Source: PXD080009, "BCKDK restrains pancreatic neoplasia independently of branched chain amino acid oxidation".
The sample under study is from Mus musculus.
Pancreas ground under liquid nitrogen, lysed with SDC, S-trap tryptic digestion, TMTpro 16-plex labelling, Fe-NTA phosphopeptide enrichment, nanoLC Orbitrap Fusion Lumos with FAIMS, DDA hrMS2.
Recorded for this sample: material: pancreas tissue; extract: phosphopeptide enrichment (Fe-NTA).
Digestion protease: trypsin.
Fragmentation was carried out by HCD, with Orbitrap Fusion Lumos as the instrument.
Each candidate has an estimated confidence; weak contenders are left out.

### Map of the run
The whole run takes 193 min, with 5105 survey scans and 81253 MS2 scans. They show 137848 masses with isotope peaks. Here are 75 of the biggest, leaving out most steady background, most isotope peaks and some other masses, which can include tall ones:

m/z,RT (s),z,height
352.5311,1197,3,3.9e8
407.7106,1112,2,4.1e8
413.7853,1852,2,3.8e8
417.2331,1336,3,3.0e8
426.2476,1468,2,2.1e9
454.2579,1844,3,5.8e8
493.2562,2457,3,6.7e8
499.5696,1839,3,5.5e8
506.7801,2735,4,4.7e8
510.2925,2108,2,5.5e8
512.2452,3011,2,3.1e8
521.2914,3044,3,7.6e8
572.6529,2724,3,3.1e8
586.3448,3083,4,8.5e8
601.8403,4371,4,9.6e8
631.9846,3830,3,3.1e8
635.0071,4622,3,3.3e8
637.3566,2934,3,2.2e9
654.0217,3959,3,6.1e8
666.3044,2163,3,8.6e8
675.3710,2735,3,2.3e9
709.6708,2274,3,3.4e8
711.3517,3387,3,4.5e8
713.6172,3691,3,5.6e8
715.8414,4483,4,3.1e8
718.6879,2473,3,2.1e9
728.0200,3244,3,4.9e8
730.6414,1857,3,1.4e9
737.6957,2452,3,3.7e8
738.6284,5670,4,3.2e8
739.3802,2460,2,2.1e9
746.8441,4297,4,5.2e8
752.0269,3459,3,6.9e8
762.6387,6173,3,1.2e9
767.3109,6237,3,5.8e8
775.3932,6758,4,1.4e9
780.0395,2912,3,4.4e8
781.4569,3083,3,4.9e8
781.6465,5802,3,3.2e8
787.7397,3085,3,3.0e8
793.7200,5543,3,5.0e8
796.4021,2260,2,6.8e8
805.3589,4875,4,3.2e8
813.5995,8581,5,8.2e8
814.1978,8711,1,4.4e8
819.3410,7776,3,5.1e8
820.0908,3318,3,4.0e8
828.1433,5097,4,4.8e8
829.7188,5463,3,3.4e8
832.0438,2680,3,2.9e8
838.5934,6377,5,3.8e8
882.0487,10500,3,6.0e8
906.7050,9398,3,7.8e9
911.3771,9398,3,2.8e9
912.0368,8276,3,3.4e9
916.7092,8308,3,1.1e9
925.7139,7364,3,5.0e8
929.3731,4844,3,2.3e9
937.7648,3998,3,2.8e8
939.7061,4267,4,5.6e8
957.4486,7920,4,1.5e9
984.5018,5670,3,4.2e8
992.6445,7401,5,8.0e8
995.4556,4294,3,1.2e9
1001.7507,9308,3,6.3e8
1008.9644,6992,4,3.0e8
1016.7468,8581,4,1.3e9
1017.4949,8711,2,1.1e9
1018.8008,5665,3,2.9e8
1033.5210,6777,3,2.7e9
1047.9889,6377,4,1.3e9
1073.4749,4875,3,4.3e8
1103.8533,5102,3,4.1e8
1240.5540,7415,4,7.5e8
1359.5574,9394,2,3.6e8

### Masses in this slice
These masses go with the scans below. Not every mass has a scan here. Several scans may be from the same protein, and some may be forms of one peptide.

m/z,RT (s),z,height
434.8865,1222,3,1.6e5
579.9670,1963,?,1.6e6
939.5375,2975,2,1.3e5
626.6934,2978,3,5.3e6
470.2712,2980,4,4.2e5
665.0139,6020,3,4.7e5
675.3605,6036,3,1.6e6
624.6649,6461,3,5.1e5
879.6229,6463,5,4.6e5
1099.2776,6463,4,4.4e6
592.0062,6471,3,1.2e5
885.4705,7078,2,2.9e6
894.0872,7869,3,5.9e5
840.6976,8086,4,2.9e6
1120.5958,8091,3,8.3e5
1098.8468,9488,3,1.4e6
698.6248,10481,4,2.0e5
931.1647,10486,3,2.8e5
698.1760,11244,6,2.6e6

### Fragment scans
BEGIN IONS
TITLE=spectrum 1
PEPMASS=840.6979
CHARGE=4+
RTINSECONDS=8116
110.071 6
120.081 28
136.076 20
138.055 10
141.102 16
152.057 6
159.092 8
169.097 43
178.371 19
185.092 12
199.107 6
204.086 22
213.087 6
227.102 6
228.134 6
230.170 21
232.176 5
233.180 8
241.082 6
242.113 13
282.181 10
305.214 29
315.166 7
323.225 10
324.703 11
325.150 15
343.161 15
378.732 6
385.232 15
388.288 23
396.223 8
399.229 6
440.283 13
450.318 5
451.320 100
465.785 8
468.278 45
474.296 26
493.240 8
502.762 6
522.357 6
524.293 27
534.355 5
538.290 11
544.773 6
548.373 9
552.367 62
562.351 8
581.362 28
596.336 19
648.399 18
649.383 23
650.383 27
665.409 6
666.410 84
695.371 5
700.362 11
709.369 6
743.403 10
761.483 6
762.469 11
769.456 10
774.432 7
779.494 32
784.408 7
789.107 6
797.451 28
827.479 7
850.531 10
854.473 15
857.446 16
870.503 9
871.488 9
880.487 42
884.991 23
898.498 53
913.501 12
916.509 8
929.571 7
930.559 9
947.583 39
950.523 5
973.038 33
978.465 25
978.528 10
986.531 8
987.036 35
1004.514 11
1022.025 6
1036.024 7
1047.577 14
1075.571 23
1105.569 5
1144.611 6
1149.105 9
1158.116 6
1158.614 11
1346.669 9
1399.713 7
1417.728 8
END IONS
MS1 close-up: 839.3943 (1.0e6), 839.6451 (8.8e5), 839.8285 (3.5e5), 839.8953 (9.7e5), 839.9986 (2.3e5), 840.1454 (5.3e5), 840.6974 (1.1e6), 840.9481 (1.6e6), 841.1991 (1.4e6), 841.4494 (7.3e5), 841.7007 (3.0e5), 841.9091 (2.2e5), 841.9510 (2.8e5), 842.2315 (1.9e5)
Interpreted peaks: [(120.081, "F immonium"), (136.076, "Y immonium"), (141.102, "internal PA-CO"), (169.097, "internal PA"), (185.092, "internal PS"), (199.107, "internal TP"), (227.102, "internal PE"), (228.134, "internal LN"), (242.113, "internal PSG"), (282.181, "internal PAL"), (305.214, "whole tag"), (324.703, "y3-H2O(2+)"), (343.161, "internal PSGT"), (396.223, "internal PALN"), (440.283, "a1"), (451.320, "y1"), (465.785, "y6-NH3(2+)"), (468.278, "b1"), (474.296, "y6(2+)"), (534.355, "y2-H2O"), (552.367, "y2"), (562.351, "internal EK(tmtpro)"), (581.362, "b2"), (648.399, "y3-H2O"), (649.383, "y3-NH3"), (650.383, "b3-H3PO4"), (666.410, "y3"), (761.483, "y4-H2O"), (762.469, "y4-NH3"), (774.432, "internal PEK(tmtpro)D"), (779.494, "y4"), (797.451, "b4-H3PO4"), (827.479, "b9-H3PO4(2+)"), (850.531, "y5"), (871.488, "internal PPEK(tmtpro)D"), (884.991, "b10-H3PO4(2+)"), (898.498, "b5-H3PO4"), (913.501, "b11-H3PO4(2+)"), (929.571, "y6-H2O"), (930.559, "y6-NH3"), (947.583, "y6"), (978.465, "b5-H2O"), (987.036, "b12-H3PO4(2+)"), (1036.024, "b12(2+)"), (1158.116, "b16-H3PO4(2+)"), (1158.614, "b16-H3PO4(2+)+i")]
Possible identities:
  (tmtpro)-YLS(ph)FTPPEK(tmtpro)DGFPSGTPALNTK(tmtpro) (prob. 98%)
From: Serine/threonine-protein kinase PAK 2 (Pak2, Q8CIN4)

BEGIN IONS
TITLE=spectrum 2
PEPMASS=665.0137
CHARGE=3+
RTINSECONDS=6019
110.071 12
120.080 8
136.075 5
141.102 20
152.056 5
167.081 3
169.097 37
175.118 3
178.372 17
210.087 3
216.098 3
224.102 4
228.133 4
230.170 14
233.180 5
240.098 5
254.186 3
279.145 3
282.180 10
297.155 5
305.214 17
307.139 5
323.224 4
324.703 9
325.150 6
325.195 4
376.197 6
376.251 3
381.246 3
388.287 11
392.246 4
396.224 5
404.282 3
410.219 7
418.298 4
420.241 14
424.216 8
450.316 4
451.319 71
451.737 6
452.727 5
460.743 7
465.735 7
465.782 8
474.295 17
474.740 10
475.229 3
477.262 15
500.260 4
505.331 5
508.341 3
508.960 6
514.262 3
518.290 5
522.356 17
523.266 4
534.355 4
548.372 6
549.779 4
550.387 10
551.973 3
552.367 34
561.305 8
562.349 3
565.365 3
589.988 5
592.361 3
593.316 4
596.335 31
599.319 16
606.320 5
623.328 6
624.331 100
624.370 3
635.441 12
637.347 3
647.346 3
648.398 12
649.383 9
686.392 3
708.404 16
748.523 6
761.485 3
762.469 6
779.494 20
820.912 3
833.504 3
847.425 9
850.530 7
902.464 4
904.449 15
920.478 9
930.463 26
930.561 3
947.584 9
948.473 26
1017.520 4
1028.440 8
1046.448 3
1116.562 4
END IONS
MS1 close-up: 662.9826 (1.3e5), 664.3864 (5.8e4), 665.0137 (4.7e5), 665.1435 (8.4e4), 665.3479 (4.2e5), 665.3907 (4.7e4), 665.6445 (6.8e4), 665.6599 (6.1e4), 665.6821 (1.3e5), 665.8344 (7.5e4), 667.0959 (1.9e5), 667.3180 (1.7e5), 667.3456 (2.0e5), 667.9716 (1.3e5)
Relative to scan 1, the neutral mass is about 1366.74 Da lighter. Recurring here: scan 1's y1, y2, y4, y5, y6 and y6(2+).
Interpreted peaks: [(120.080, "F immonium"), (141.102, "internal PA-CO"), (169.097, "internal PA"), (216.098, "internal NT"), (228.133, "internal LN"), (282.180, "internal PAL"), (305.214, "whole tag"), (324.703, "y3-H2O(2+)"), (325.195, "y3-NH3(2+)"), (381.246, "y4-H2O(2+)"), (392.246, "a1"), (396.224, "internal PALN"), (420.241, "b1"), (451.319, "y1"), (465.782, "y6-NH3(2+)"), (474.295, "y6(2+)"), (477.262, "b2"), (534.355, "y2-H2O"), (552.367, "y2"), (596.335, "a3"), (606.320, "b3-H2O"), (624.331, "b3"), (648.398, "y3-H2O"), (649.383, "y3-NH3"), (761.485, "y4-H2O"), (762.469, "y4-NH3"), (779.494, "y4"), (833.504, "y5-NH3"), (847.425, "b6-H3PO4"), (850.530, "y5"), (930.561, "y6-NH3"), (947.584, "y6"), (948.473, "b7-H3PO4"), (1028.440, "b7-H2O"), (1046.448, "b7"), (1116.562, "b9-H3PO4")]
Possible identities:
  (tmtpro)-DGFPS(ph)GTPALNTK(tmtpro) (prob. 99%)
From: Serine/threonine-protein kinase PAK 2 (Pak2, Q8CIN4)

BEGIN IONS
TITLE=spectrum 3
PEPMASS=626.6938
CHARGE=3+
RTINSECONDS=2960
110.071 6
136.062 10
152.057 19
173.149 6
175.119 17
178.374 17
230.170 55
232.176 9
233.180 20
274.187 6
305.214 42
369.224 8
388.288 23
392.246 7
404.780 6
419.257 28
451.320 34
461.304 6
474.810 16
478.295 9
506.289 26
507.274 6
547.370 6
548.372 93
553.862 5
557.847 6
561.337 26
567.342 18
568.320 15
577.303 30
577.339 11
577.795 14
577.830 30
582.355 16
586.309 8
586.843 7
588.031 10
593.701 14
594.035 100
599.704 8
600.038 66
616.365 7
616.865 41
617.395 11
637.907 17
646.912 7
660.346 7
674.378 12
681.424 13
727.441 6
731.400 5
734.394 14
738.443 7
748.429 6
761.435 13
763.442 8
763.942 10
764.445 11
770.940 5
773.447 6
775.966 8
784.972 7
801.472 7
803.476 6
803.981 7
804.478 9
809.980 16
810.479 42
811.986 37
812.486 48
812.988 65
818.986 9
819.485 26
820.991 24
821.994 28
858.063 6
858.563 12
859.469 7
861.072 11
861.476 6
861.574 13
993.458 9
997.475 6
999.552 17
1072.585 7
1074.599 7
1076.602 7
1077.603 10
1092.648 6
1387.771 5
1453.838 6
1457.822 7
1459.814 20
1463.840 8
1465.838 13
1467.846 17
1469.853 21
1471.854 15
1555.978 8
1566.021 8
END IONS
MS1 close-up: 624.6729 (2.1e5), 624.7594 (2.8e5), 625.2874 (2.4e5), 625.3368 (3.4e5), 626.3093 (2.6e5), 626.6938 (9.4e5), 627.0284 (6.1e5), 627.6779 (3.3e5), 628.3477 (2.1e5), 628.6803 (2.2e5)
Interpreted peaks: [(305.214, "whole tag"), (419.257, "b1"), (451.320, "y1"), (478.295, "a2"), (506.289, "b2"), (548.372, "y2"), (553.862, "y5-H3PO4(2+)"), (582.355, "b6(2+)"), (594.035, "prec-H3PO4(3+)"), (616.865, "b7-H3PO4(2+)"), (617.395, "y3-H3PO4"), (637.907, "y7-H3PO4(2+)"), (674.378, "b4"), (681.424, "y8-H3PO4(2+)"), (731.400, "b5"), (1459.814, "y8")]
Possible identities:
  (tmtpro)-NSPAGK(tmtpro)S(ph)PK(tmtpro) (prob. 99%)
From: RRP15-like protein (Rrp15, Q9CYX7)

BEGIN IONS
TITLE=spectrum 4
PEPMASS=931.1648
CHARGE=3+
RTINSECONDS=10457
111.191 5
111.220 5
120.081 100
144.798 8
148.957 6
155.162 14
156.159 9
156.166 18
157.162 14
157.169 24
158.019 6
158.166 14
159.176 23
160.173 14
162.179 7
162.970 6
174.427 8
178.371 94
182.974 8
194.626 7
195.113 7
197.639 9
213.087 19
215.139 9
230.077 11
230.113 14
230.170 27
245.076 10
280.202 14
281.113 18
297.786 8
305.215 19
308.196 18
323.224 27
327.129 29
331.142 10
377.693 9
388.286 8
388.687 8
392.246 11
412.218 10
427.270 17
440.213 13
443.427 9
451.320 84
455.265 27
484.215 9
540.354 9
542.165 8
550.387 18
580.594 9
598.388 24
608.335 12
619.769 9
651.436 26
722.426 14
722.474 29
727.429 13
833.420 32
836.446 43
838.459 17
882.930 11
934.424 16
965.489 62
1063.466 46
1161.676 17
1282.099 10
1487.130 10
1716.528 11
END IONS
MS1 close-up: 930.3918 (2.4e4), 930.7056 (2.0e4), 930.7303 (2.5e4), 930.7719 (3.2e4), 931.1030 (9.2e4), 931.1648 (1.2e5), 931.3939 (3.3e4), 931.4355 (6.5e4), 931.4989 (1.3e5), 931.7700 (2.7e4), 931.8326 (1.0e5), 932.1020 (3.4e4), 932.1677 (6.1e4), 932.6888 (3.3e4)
Interpreted peaks: [(120.081, "F immonium"), (305.215, "whole tag"), (308.196, "internal PPL"), (327.129, "internal PDN"), (392.246, "b1"), (440.213, "internal IPDN"), (451.320, "y1"), (455.265, "internal PPLF"), (550.387, "y2"), (608.335, "b3-H3PO4"), (651.436, "y3"), (722.474, "y4"), (836.446, "b5-H3PO4"), (934.424, "b5"), (965.489, "b6-H3PO4"), (1063.466, "b6"), (1161.676, "y8")]
Possible identities:
  (tmtpro)-SFS(ph)LDEPPLFIPDNIATVK(tmtpro) (prob. 98%)
From: PHD finger protein 3 (Phf3, B2RQG2)

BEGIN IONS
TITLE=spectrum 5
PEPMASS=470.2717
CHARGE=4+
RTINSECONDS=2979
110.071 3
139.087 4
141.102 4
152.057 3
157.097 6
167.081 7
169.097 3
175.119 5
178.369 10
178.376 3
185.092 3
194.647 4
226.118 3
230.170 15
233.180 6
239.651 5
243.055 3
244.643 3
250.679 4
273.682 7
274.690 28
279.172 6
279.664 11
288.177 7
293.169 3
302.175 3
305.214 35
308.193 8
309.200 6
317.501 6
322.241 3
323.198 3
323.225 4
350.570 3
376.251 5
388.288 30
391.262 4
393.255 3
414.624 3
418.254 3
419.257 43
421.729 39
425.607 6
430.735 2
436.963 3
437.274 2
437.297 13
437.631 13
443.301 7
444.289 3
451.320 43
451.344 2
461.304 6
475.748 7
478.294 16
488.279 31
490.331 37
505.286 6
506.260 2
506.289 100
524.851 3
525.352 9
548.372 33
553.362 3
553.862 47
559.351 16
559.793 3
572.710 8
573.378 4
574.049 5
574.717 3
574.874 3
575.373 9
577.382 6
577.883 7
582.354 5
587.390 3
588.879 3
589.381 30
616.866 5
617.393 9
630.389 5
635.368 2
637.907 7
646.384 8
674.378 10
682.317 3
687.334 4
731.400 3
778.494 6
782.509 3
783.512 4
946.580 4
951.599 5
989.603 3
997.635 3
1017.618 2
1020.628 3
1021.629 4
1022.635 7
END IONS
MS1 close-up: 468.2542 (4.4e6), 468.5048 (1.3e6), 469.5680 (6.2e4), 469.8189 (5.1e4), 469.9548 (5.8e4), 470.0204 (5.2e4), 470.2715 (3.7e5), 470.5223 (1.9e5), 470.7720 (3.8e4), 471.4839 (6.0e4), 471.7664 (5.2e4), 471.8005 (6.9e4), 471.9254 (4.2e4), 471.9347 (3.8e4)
Same neutral mass as scan 3, at another charge and at about the same time. Shared peaks include that scan's b1, b2, b4, b5, b6(2+), y1 and y2.
Interpreted peaks: [(141.102, "internal PA-CO"), (157.097, "internal SP-CO"), (167.081, "internal SP-H2O"), (169.097, "internal PA"), (185.092, "internal SP"), (226.118, "internal PAG"), (274.690, "y2(2+)"), (305.214, "whole tag"), (309.200, "y3-H3PO4(2+)"), (391.262, "a1"), (419.257, "b1"), (451.320, "y1"), (478.294, "a2"), (488.279, "b2-H2O"), (490.331, "internal GK(tmtpro)"), (506.289, "b2"), (525.352, "y4-H3PO4(2+)"), (548.372, "y2"), (553.862, "y5-H3PO4(2+)"), (582.354, "b6(2+)"), (589.381, "y6-H3PO4(2+)"), (616.866, "b7-H3PO4(2+)"), (617.393, "y3-H3PO4"), (637.907, "y7-H3PO4(2+)"), (646.384, "a4"), (674.378, "b4"), (731.400, "b5")]
Possible identities:
  (tmtpro)-NSPAGK(tmtpro)S(ph)PK(tmtpro) (prob. 99%)
From: RRP15-like protein (Rrp15, Q9CYX7)

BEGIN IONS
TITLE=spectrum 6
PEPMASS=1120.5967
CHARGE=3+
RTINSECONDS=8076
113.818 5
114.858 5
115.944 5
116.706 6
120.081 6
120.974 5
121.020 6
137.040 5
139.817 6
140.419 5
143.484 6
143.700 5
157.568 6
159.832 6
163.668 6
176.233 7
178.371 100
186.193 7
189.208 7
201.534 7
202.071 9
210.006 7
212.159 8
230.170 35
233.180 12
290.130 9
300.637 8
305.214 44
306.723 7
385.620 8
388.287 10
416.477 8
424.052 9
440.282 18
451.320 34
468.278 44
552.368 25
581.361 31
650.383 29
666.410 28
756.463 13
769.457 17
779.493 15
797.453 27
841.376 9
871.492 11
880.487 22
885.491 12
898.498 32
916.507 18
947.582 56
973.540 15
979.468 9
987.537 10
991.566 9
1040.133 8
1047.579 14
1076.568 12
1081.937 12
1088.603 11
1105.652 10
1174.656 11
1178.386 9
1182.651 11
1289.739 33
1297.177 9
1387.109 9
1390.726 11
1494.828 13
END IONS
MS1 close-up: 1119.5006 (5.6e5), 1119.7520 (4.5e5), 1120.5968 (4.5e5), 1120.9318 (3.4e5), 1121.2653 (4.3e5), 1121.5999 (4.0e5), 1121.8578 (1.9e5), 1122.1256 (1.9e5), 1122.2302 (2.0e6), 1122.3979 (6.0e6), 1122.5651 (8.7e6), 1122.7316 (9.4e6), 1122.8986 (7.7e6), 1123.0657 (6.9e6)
The same neutral mass as scan 1, at another charge. The peaks in common include that scan's b1, b2, y1, y2, y3, y4 and y6.
Interpreted peaks: [(120.081, "F immonium"), (305.214, "whole tag"), (440.282, "a1"), (451.320, "y1"), (468.278, "b1"), (552.368, "y2"), (581.361, "b2"), (650.383, "b3-H3PO4"), (666.410, "y3"), (779.493, "y4"), (797.453, "b4-H3PO4"), (898.498, "b5-H3PO4"), (947.582, "y6"), (1105.652, "y8"), (1182.651, "y17(2+)"), (1289.739, "y10")]
Possible identities:
  (tmtpro)-YLS(ph)FTPPEK(tmtpro)DGFPSGTPALNTK(tmtpro) (prob. 70%)
  (tmtpro)-YLSFT(ph)PPEK(tmtpro)DGFPSGTPALNTK(tmtpro) (prob. 25%)
From: Serine/threonine-protein kinase PAK 2 (Pak2, Q8CIN4)

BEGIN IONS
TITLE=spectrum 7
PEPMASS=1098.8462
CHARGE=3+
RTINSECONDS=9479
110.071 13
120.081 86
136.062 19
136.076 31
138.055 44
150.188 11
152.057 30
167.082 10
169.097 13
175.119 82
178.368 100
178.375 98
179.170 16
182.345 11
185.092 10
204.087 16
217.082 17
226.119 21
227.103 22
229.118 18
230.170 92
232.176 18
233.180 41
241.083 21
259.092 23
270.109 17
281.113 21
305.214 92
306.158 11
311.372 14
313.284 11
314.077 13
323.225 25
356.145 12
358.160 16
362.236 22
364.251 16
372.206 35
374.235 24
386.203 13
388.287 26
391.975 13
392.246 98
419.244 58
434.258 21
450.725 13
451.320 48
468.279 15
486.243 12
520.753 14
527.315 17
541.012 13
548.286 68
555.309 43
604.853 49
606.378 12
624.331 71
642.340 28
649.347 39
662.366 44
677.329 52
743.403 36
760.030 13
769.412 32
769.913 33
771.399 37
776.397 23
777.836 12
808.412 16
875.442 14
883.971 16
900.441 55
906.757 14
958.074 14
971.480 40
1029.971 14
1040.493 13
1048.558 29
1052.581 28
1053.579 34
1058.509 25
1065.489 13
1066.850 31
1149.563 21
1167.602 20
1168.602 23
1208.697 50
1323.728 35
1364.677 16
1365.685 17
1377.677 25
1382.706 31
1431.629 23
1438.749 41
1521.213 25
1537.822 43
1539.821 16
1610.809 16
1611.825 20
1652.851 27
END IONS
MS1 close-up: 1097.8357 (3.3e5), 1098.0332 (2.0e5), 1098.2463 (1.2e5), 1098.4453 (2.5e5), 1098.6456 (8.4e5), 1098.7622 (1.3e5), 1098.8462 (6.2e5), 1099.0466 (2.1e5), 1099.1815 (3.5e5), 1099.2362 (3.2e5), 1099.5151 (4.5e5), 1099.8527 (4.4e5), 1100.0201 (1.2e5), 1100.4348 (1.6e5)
Interpreted peaks: [(120.081, "F immonium"), (136.076, "Y immonium"), (175.119, "y1"), (305.214, "whole tag"), (306.158, "y2"), (358.160, "internal EDL"), (364.251, "a1"), (392.246, "b1"), (419.244, "y3"), (527.315, "a2"), (548.286, "y4"), (555.309, "b2"), (604.853, "y7(2+)"), (624.331, "b3-H3PO4"), (662.366, "y8(2+)"), (677.329, "y5"), (769.412, "y10(2+)"), (769.913, "y10(2+)+i"), (771.399, "b4-H3PO4"), (776.397, "y6"), (900.441, "b5-H3PO4"), (971.480, "b6-H3PO4"), (1058.509, "b7-H3PO4"), (1208.697, "y7"), (1323.728, "y8"), (1431.629, "b10-H3PO4"), (1438.749, "y9"), (1537.822, "y10"), (1652.851, "y11")]
Possible identities:
  (tmtpro)-SYS(ph)FEASEEDLDVDDK(tmtpro)VEELMR (prob. 99%)
From: Homeobox-containing protein 1 (Hmbox1, Q8BJA3)

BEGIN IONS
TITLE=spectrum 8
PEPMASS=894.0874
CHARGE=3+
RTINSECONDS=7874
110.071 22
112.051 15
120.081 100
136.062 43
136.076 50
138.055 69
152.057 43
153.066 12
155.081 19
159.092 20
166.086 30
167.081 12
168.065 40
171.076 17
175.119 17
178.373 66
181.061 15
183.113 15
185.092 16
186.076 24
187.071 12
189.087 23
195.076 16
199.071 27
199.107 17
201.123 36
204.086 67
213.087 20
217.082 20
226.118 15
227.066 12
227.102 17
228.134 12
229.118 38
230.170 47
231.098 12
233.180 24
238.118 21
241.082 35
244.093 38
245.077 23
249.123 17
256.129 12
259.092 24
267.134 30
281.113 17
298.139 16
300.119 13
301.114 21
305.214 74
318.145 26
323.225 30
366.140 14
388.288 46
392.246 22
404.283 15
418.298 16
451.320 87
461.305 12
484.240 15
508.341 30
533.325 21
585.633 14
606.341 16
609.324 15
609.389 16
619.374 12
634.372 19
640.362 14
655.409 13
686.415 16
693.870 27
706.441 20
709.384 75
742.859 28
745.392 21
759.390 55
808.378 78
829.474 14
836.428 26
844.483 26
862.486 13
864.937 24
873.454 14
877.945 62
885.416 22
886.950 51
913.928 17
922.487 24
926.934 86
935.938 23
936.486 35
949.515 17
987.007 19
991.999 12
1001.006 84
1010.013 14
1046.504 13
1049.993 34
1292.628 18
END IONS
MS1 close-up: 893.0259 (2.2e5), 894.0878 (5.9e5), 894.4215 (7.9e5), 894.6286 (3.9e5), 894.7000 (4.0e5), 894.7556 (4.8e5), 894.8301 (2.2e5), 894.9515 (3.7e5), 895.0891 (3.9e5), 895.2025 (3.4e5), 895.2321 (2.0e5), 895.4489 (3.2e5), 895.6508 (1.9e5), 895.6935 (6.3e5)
Interpreted peaks: [(120.081, "F immonium"), (166.086, "y1"), (238.118, "internal PGT-H2O"), (249.123, "y2-H2O"), (256.129, "internal PGT"), (267.134, "y2"), (305.214, "whole tag"), (392.246, "b1"), (484.240, "internal PGTVE"), (640.362, "b3"), (693.870, "b10-H3PO4(2+)"), (709.384, "b4-H3PO4"), (742.859, "b10(2+)"), (759.390, "b11-H3PO4(2+)"), (808.378, "b11(2+)"), (836.428, "b13-H3PO4(2+)"), (885.416, "b13(2+)"), (886.950, "b14-H3PO4(2+)"), (926.934, "b14-H2O(2+)"), (935.938, "b14(2+)"), (936.486, "b15-H3PO4(2+)"), (1001.006, "b16-H3PO4(2+)"), (1049.993, "b16(2+)")]
Possible identities:
  (tmtpro)-STFS(ph)PTPRPEMPGTVEVESTF (prob. 95%)
From: PHD finger protein 3 (Phf3, B2RQG2)

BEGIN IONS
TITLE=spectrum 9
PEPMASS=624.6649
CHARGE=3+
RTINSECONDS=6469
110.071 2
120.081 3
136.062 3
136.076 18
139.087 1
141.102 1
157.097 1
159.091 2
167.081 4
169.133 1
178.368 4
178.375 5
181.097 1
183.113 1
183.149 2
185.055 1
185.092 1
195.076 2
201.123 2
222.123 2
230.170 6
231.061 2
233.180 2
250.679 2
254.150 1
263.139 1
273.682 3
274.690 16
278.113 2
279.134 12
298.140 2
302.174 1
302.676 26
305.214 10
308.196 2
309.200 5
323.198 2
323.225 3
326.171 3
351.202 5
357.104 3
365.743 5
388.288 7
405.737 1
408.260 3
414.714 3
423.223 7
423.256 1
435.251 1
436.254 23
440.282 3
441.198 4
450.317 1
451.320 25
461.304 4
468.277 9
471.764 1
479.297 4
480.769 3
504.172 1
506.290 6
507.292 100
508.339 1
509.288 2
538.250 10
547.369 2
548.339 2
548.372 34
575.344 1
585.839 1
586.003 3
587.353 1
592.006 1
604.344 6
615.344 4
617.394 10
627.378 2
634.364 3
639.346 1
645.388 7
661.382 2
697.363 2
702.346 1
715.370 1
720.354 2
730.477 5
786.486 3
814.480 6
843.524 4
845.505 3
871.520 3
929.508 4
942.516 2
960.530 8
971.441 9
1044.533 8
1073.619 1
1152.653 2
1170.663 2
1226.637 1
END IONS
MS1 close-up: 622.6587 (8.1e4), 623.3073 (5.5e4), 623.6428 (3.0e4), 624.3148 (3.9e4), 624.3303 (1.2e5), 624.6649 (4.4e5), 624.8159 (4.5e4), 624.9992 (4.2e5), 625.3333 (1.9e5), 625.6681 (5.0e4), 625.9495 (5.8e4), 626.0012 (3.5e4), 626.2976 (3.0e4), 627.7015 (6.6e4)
Interpreted peaks: [(231.061, "internal DD"), (274.690, "y2(2+)"), (305.214, "whole tag"), (308.196, "internal PPI"), (309.200, "y3-H3PO4(2+)"), (326.171, "internal PID"), (365.743, "y4-H3PO4(2+)"), (408.260, "a1"), (423.223, "internal PPID"), (423.256, "y5-H3PO4(2+)"), (436.254, "b1"), (441.198, "internal PIDD"), (451.320, "y1"), (479.297, "a2"), (480.769, "y6-H3PO4(2+)"), (507.292, "b2"), (538.250, "internal PPIDD"), (548.372, "y2"), (585.839, "y8-H3PO4(2+)"), (592.006, "prec-H3PO4(3+)"), (604.344, "b3"), (617.394, "y3-H3PO4"), (634.364, "y9-H3PO4(2+)"), (697.363, "y3-H2O"), (715.370, "y3"), (730.477, "y4-H3PO4"), (786.486, "a5"), (814.480, "b5"), (845.505, "y5-H3PO4"), (929.508, "b6"), (960.530, "y6-H3PO4"), (1044.533, "b7"), (1073.619, "y7-H3PO4"), (1170.663, "y8-H3PO4"), (1226.637, "b9-H3PO4")]
Possible identities:
  (tmtpro)-MAPPIDDLS(ph)PK(tmtpro) (prob. 99%)
From: PHD finger protein 3 (Phf3, B2RQG2)

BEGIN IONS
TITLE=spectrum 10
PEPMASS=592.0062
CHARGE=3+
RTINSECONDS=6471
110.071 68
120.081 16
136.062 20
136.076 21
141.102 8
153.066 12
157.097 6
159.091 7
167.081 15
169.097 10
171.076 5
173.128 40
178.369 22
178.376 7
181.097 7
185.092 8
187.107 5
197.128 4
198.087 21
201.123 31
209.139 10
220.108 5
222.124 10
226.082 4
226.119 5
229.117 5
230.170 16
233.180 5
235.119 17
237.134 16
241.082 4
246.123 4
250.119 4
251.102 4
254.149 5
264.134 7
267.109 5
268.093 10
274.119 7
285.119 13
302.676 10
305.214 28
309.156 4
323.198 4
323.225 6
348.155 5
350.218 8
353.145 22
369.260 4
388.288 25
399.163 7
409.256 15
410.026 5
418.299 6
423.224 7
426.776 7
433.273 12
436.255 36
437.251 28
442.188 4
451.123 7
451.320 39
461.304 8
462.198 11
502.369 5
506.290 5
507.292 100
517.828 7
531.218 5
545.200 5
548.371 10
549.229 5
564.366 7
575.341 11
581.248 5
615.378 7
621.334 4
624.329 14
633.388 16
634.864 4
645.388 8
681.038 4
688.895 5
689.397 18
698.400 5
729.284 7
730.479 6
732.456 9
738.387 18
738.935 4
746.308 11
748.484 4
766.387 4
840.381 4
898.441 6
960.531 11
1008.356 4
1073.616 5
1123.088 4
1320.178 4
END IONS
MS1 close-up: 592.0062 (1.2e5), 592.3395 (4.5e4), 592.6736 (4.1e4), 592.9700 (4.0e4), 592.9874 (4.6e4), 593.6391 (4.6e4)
Against scan 9, the neutral mass is about 97.98 Da lighter. Shared peaks include that scan's b1, b2, y1 and y2.
Interpreted peaks: [(305.214, "whole tag"), (436.255, "b1"), (451.320, "y1"), (507.292, "b2"), (548.371, "y2"), (730.479, "y4"), (960.531, "y6"), (1073.616, "y7")]
Possible identities:
  (tmtpro)-MAPPIDDLS(-h2o)PK(tmtpro) (prob. 85%)
From: PHD finger protein 3 (Phf3, B2RQG2)

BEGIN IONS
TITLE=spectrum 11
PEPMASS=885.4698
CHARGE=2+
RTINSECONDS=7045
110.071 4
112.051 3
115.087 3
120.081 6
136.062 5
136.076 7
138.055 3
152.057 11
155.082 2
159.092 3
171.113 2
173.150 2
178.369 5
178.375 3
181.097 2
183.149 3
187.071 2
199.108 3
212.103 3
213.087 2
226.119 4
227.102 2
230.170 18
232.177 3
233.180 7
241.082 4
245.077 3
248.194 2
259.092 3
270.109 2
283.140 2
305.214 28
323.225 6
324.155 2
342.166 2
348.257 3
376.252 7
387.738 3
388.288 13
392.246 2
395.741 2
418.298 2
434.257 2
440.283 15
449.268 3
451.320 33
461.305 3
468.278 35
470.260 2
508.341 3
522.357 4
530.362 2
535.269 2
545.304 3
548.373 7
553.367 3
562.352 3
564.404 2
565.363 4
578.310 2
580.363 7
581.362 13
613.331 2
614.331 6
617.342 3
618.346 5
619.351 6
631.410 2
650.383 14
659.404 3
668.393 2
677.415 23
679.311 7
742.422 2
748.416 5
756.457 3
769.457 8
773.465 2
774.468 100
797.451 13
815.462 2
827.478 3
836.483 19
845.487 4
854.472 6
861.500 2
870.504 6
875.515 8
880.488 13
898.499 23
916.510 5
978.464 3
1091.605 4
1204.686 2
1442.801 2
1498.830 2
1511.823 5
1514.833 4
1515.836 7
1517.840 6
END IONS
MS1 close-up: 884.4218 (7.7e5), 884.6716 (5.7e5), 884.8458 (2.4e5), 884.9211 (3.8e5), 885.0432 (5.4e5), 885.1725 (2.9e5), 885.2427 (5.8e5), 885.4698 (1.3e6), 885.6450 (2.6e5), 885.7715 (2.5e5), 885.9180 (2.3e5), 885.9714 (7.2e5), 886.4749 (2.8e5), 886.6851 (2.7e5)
Against scan 1, this peptide measures about 1589.84 Da lighter. Recurring here: that scan's b1, b2 and y1.
Interpreted peaks: [(120.081, "F immonium"), (136.076, "Y immonium"), (171.113, "internal TP-CO"), (181.097, "internal TP-H2O"), (199.108, "internal TP"), (227.102, "internal PE"), (305.214, "whole tag"), (324.155, "internal PPE"), (387.738, "y4(2+)"), (440.283, "a1"), (451.320, "y1"), (468.278, "b1"), (553.367, "a2"), (562.352, "y2-H2O"), (580.363, "y2"), (581.362, "b2"), (650.383, "b3-H3PO4"), (659.404, "y3-H2O"), (677.415, "y3"), (756.457, "y4-H2O"), (774.468, "y4"), (797.451, "b4-H3PO4"), (836.483, "prec-H3PO4(2+)"), (875.515, "y5"), (898.499, "b5-H3PO4"), (978.464, "b5-H2O"), (1091.605, "y7-H3PO4"), (1204.686, "y8-H3PO4")]
Possible identities:
  (tmtpro)-YLS(ph)FTPPEK(tmtpro) (prob. 70%)
  (tmtpro)-YLSFT(ph)PPEK(tmtpro) (prob. 30%)
From: Serine/threonine-protein kinase PAK 2 (Pak2, Q8CIN4)

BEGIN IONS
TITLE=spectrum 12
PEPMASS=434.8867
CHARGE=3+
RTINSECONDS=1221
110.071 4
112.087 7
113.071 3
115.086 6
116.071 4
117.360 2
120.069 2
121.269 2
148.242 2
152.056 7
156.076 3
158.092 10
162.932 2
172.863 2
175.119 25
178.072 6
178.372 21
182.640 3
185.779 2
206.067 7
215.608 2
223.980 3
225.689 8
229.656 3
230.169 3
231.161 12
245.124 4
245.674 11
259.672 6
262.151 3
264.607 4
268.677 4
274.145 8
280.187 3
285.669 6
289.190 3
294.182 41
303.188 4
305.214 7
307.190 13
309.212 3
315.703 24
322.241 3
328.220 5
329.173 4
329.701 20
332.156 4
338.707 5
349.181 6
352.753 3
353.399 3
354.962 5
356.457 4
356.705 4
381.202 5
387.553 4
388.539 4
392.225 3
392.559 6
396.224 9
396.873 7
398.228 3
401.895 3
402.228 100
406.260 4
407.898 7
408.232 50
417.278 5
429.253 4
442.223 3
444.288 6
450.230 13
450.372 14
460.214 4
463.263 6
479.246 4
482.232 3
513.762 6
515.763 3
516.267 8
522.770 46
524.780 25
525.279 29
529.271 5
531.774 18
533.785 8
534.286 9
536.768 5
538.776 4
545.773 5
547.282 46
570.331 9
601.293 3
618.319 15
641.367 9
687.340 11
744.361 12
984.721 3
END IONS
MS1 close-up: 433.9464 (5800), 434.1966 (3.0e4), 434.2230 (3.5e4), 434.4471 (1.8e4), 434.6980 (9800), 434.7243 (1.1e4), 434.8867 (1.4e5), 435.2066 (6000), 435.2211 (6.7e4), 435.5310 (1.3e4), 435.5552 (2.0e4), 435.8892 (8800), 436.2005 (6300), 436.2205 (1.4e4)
Interpreted peaks: [(112.087, "R-NH3 immonium"), (158.092, "y1-NH3"), (175.119, "y1"), (231.161, "b1(2+)"), (245.124, "y2-NH3"), (259.672, "b2(2+)"), (262.151, "y2"), (274.145, "y5(2+)"), (294.182, "b3-H3PO4(2+)"), (305.214, "whole tag"), (329.701, "b4-H3PO4(2+)"), (332.156, "y3-NH3"), (349.181, "y3"), (402.228, "prec-H3PO4(3+)"), (450.230, "y4"), (529.271, "y5-H2O"), (547.282, "y5"), (601.293, "y6-NH3"), (618.319, "y6"), (687.340, "y7-H3PO4"), (744.361, "y8-H3PO4")]
Possible identities:
  (tmtpro)-RGS(ph)APTSSR (prob. 99%)
From: PHD finger protein 3 (Phf3, B2RQG2)

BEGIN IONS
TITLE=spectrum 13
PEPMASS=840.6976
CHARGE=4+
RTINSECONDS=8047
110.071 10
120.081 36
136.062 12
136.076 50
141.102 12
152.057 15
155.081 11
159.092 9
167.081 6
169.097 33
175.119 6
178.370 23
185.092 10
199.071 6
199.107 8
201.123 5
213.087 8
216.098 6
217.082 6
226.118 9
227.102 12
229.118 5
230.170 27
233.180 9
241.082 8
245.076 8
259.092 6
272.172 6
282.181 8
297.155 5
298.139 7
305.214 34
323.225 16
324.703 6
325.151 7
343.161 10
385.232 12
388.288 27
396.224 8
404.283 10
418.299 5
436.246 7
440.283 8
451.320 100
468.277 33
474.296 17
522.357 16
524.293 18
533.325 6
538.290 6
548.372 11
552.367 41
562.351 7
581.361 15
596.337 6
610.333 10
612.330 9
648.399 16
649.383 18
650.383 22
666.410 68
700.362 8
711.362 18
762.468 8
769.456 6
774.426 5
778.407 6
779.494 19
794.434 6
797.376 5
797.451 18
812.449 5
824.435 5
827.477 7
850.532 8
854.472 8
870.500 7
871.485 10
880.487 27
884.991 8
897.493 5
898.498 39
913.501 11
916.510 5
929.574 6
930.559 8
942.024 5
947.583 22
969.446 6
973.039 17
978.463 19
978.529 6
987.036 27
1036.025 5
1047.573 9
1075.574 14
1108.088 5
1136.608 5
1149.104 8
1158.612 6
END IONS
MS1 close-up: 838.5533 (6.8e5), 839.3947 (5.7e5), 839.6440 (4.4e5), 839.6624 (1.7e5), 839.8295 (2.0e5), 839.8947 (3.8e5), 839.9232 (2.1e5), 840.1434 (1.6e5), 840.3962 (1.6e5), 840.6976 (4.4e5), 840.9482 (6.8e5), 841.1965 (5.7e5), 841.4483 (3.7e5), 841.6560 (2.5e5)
Same precursor as scan 1. Shared peaks include that scan's b12(2+), y1, y2, y3, y4, y5, y6 and y6(2+).
Interpreted peaks: [(120.081, "F immonium"), (136.076, "Y immonium"), (141.102, "internal PA-CO"), (167.081, "internal PS-H2O"), (169.097, "internal PA"), (185.092, "internal PS"), (199.107, "internal TP"), (216.098, "internal NT"), (227.102, "internal PE"), (282.181, "internal PAL"), (305.214, "whole tag"), (324.703, "y3-H2O(2+)"), (343.161, "internal PSGT"), (396.224, "internal PALN"), (440.283, "a1"), (451.320, "y1"), (468.277, "b1"), (474.296, "y6(2+)"), (552.367, "y2"), (562.351, "internal EK(tmtpro)"), (581.361, "b2"), (648.399, "y3-H2O"), (649.383, "y3-NH3"), (650.383, "b3-H3PO4"), (666.410, "y3"), (762.468, "y4-NH3"), (774.426, "internal PEK(tmtpro)D"), (779.494, "y4"), (797.451, "b4-H3PO4"), (827.477, "b9-H3PO4(2+)"), (850.532, "y5"), (871.485, "y19(3+)"), (884.991, "b10-H3PO4(2+)"), (898.498, "b5-H3PO4"), (913.501, "b11-H3PO4(2+)"), (929.574, "y6-H2O"), (930.559, "y6-NH3"), (947.583, "y6"), (978.463, "b5-H2O"), (987.036, "b12-H3PO4(2+)"), (1036.025, "b12(2+)")]
Possible identities:
  (tmtpro)-YLS(ph)FTPPEK(tmtpro)DGFPSGTPALNTK(tmtpro) (prob. 95%)
From: Serine/threonine-protein kinase PAK 2 (Pak2, Q8CIN4)

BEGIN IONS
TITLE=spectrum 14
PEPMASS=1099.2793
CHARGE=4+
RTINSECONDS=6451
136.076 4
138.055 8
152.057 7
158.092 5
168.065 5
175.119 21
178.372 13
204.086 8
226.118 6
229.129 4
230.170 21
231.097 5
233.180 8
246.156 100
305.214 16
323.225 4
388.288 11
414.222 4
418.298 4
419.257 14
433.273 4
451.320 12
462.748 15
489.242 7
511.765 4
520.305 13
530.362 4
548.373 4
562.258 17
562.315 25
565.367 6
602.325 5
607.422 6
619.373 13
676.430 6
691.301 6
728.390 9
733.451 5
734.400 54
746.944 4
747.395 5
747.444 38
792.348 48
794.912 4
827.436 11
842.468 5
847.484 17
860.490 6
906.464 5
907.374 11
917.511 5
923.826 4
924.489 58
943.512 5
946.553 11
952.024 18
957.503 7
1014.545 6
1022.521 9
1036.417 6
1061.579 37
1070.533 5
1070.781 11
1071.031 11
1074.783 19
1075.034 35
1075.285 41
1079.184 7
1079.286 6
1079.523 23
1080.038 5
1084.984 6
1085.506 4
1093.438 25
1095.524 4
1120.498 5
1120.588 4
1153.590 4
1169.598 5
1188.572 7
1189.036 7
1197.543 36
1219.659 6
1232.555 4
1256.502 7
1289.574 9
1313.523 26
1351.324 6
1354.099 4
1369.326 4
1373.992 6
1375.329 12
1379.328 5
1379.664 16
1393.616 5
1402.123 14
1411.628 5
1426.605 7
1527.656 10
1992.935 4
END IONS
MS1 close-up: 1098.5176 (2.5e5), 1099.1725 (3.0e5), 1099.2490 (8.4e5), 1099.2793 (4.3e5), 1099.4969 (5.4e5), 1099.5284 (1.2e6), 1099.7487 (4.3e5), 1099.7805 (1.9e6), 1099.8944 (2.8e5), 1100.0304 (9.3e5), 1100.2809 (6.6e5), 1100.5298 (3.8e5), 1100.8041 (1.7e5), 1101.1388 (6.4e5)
Interpreted peaks: [(136.076, "Y immonium"), (158.092, "y1-NH3"), (175.119, "y1"), (226.118, "internal PQ"), (229.129, "y2-NH3"), (231.097, "internal ET"), (246.156, "y2"), (305.214, "whole tag"), (419.257, "b1"), (520.305, "b2"), (530.362, "internal K(tmtpro)P"), (562.258, "y5"), (619.373, "b3"), (691.301, "y6"), (734.400, "b4"), (747.444, "b8(2+)"), (792.348, "y7"), (847.484, "b5"), (860.490, "b10(2+)"), (907.374, "y8"), (917.511, "b11(2+)"), (946.553, "b6"), (952.024, "b12-H3PO4(2+)"), (1036.417, "y9"), (1061.579, "b7"), (1074.783, "prec-H3PO4(4+)"), (1075.034, "prec-H3PO4(4+)+i"), (1075.285, "prec-H3PO4(4+)+2i"), (1084.984, "y19(2+)"), (1093.438, "y10"), (1189.036, "y21-NH3(2+)"), (1197.543, "y21(2+)"), (1256.502, "y11"), (1313.523, "y12"), (1402.123, "y25-H3PO4(2+)"), (1426.605, "y13"), (1527.656, "y14")]
Possible identities:
  (tmtpro)-NTVDIVDK(tmtpro)PENS(ph)PQRNELETLGYGEDTESNDAR (prob. 99%)
From: PHD finger protein 3 (Phf3, B2RQG2)

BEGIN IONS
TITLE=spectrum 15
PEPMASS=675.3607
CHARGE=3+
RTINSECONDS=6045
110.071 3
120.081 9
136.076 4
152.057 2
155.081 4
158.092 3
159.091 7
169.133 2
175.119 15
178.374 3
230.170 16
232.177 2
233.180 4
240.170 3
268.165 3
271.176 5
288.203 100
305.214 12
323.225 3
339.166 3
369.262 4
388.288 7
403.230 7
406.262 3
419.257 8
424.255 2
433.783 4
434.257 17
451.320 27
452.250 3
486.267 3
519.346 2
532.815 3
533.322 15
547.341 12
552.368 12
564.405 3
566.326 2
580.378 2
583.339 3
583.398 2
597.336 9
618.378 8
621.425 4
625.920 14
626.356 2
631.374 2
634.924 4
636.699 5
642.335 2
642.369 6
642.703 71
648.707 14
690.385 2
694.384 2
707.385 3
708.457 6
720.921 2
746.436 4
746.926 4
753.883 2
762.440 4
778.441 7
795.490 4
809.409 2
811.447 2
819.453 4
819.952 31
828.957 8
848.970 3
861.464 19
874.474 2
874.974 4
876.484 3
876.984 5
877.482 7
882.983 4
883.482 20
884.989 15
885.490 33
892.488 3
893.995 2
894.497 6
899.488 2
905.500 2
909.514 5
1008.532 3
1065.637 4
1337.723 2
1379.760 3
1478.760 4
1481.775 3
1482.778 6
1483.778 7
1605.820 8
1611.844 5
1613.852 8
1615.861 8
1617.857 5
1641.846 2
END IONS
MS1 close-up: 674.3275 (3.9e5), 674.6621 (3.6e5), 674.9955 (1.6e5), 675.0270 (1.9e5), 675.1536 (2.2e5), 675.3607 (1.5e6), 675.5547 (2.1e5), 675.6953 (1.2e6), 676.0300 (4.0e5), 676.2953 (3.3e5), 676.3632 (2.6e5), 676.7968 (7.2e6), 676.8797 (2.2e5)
Interpreted peaks: [(120.081, "F immonium"), (158.092, "y1-NH3"), (175.119, "y1"), (271.176, "y2-NH3"), (288.203, "y2"), (305.214, "whole tag"), (403.230, "y3"), (406.262, "a1"), (434.257, "b1"), (486.267, "y4-H3PO4"), (519.346, "a2"), (533.322, "y6-H3PO4(2+)"), (547.341, "b2"), (580.378, "internal FK(tmtpro)"), (618.378, "b3"), (642.703, "prec-H3PO4(3+)"), (690.385, "y9-H3PO4(2+)"), (720.921, "b7(2+)"), (746.436, "b4"), (746.926, "y10-H3PO4(2+)"), (762.440, "b8-H3PO4(2+)"), (819.952, "b9-H3PO4(2+)"), (861.464, "b5"), (1008.532, "b6"), (1065.637, "y6-H3PO4"), (1379.760, "y9-H3PO4")]
Possible identities:
  (tmtpro)-EIAQDFK(tmtpro)T(ph)DLR (prob. 99%)
From: Histone H3.3 (H3-3a, P84244) (or a close relative)

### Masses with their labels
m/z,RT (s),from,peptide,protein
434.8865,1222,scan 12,(tmtpro)-RGS(ph)APTSSR,Phf3
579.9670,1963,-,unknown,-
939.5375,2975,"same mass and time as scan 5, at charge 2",(tmtpro)-NSPAGK(tmtpro)S(ph)PK(tmtpro),Rrp15
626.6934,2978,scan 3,(tmtpro)-NSPAGK(tmtpro)S(ph)PK(tmtpro),Rrp15
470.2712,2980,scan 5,(tmtpro)-NSPAGK(tmtpro)S(ph)PK(tmtpro),Rrp15
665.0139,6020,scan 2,(tmtpro)-DGFPS(ph)GTPALNTK(tmtpro),Pak2
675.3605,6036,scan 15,(tmtpro)-EIAQDFK(tmtpro)T(ph)DLR,H3-3a (or a close relative)
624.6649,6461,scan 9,(tmtpro)-MAPPIDDLS(ph)PK(tmtpro),Phf3
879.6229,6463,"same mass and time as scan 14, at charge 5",(tmtpro)-NTVDIVDK(tmtpro)PENS(ph)PQRNELETLGYGEDTESNDAR,Phf3
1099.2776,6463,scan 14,(tmtpro)-NTVDIVDK(tmtpro)PENS(ph)PQRNELETLGYGEDTESNDAR,Phf3
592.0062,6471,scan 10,(tmtpro)-MAPPIDDLS(-h2o)PK(tmtpro),Phf3
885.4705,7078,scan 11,(tmtpro)-YLS(ph)FTPPEK(tmtpro) (site uncertain),Pak2
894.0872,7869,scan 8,(tmtpro)-STFS(ph)PTPRPEMPGTVEVESTF,Phf3
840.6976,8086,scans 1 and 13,(tmtpro)-YLS(ph)FTPPEK(tmtpro)DGFPSGTPALNTK(tmtpro),Pak2
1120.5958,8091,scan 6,(tmtpro)-YLS(ph)FTPPEK(tmtpro)DGFPSGTPALNTK(tmtpro) (site uncertain),Pak2
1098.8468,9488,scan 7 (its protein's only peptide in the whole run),(tmtpro)-SYS(ph)FEASEEDLDVDDK(tmtpro)VEELMR,Hmbox1 (rests on one peptide)
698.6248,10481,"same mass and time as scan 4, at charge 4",(tmtpro)-SFS(ph)LDEPPLFIPDNIATVK(tmtpro),Phf3
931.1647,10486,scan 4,(tmtpro)-SFS(ph)LDEPPLFIPDNIATVK(tmtpro),Phf3
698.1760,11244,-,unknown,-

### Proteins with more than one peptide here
- Scans 1, 2, 6, 11 and 13: 3 peptides of Serine/threonine-protein kinase PAK 2 (Pak2, Q8CIN4). These scans cover residues 139-160 of its 524 residues.
- Scans 4, 8, 9, 10, 12 and 14: 5 peptides of PHD finger protein 3 (Phf3, B2RQG2). These scans cover residues 366-398, 658-676, 1104-1114, 1160-1180 and 1740-1748 of its 2025 residues.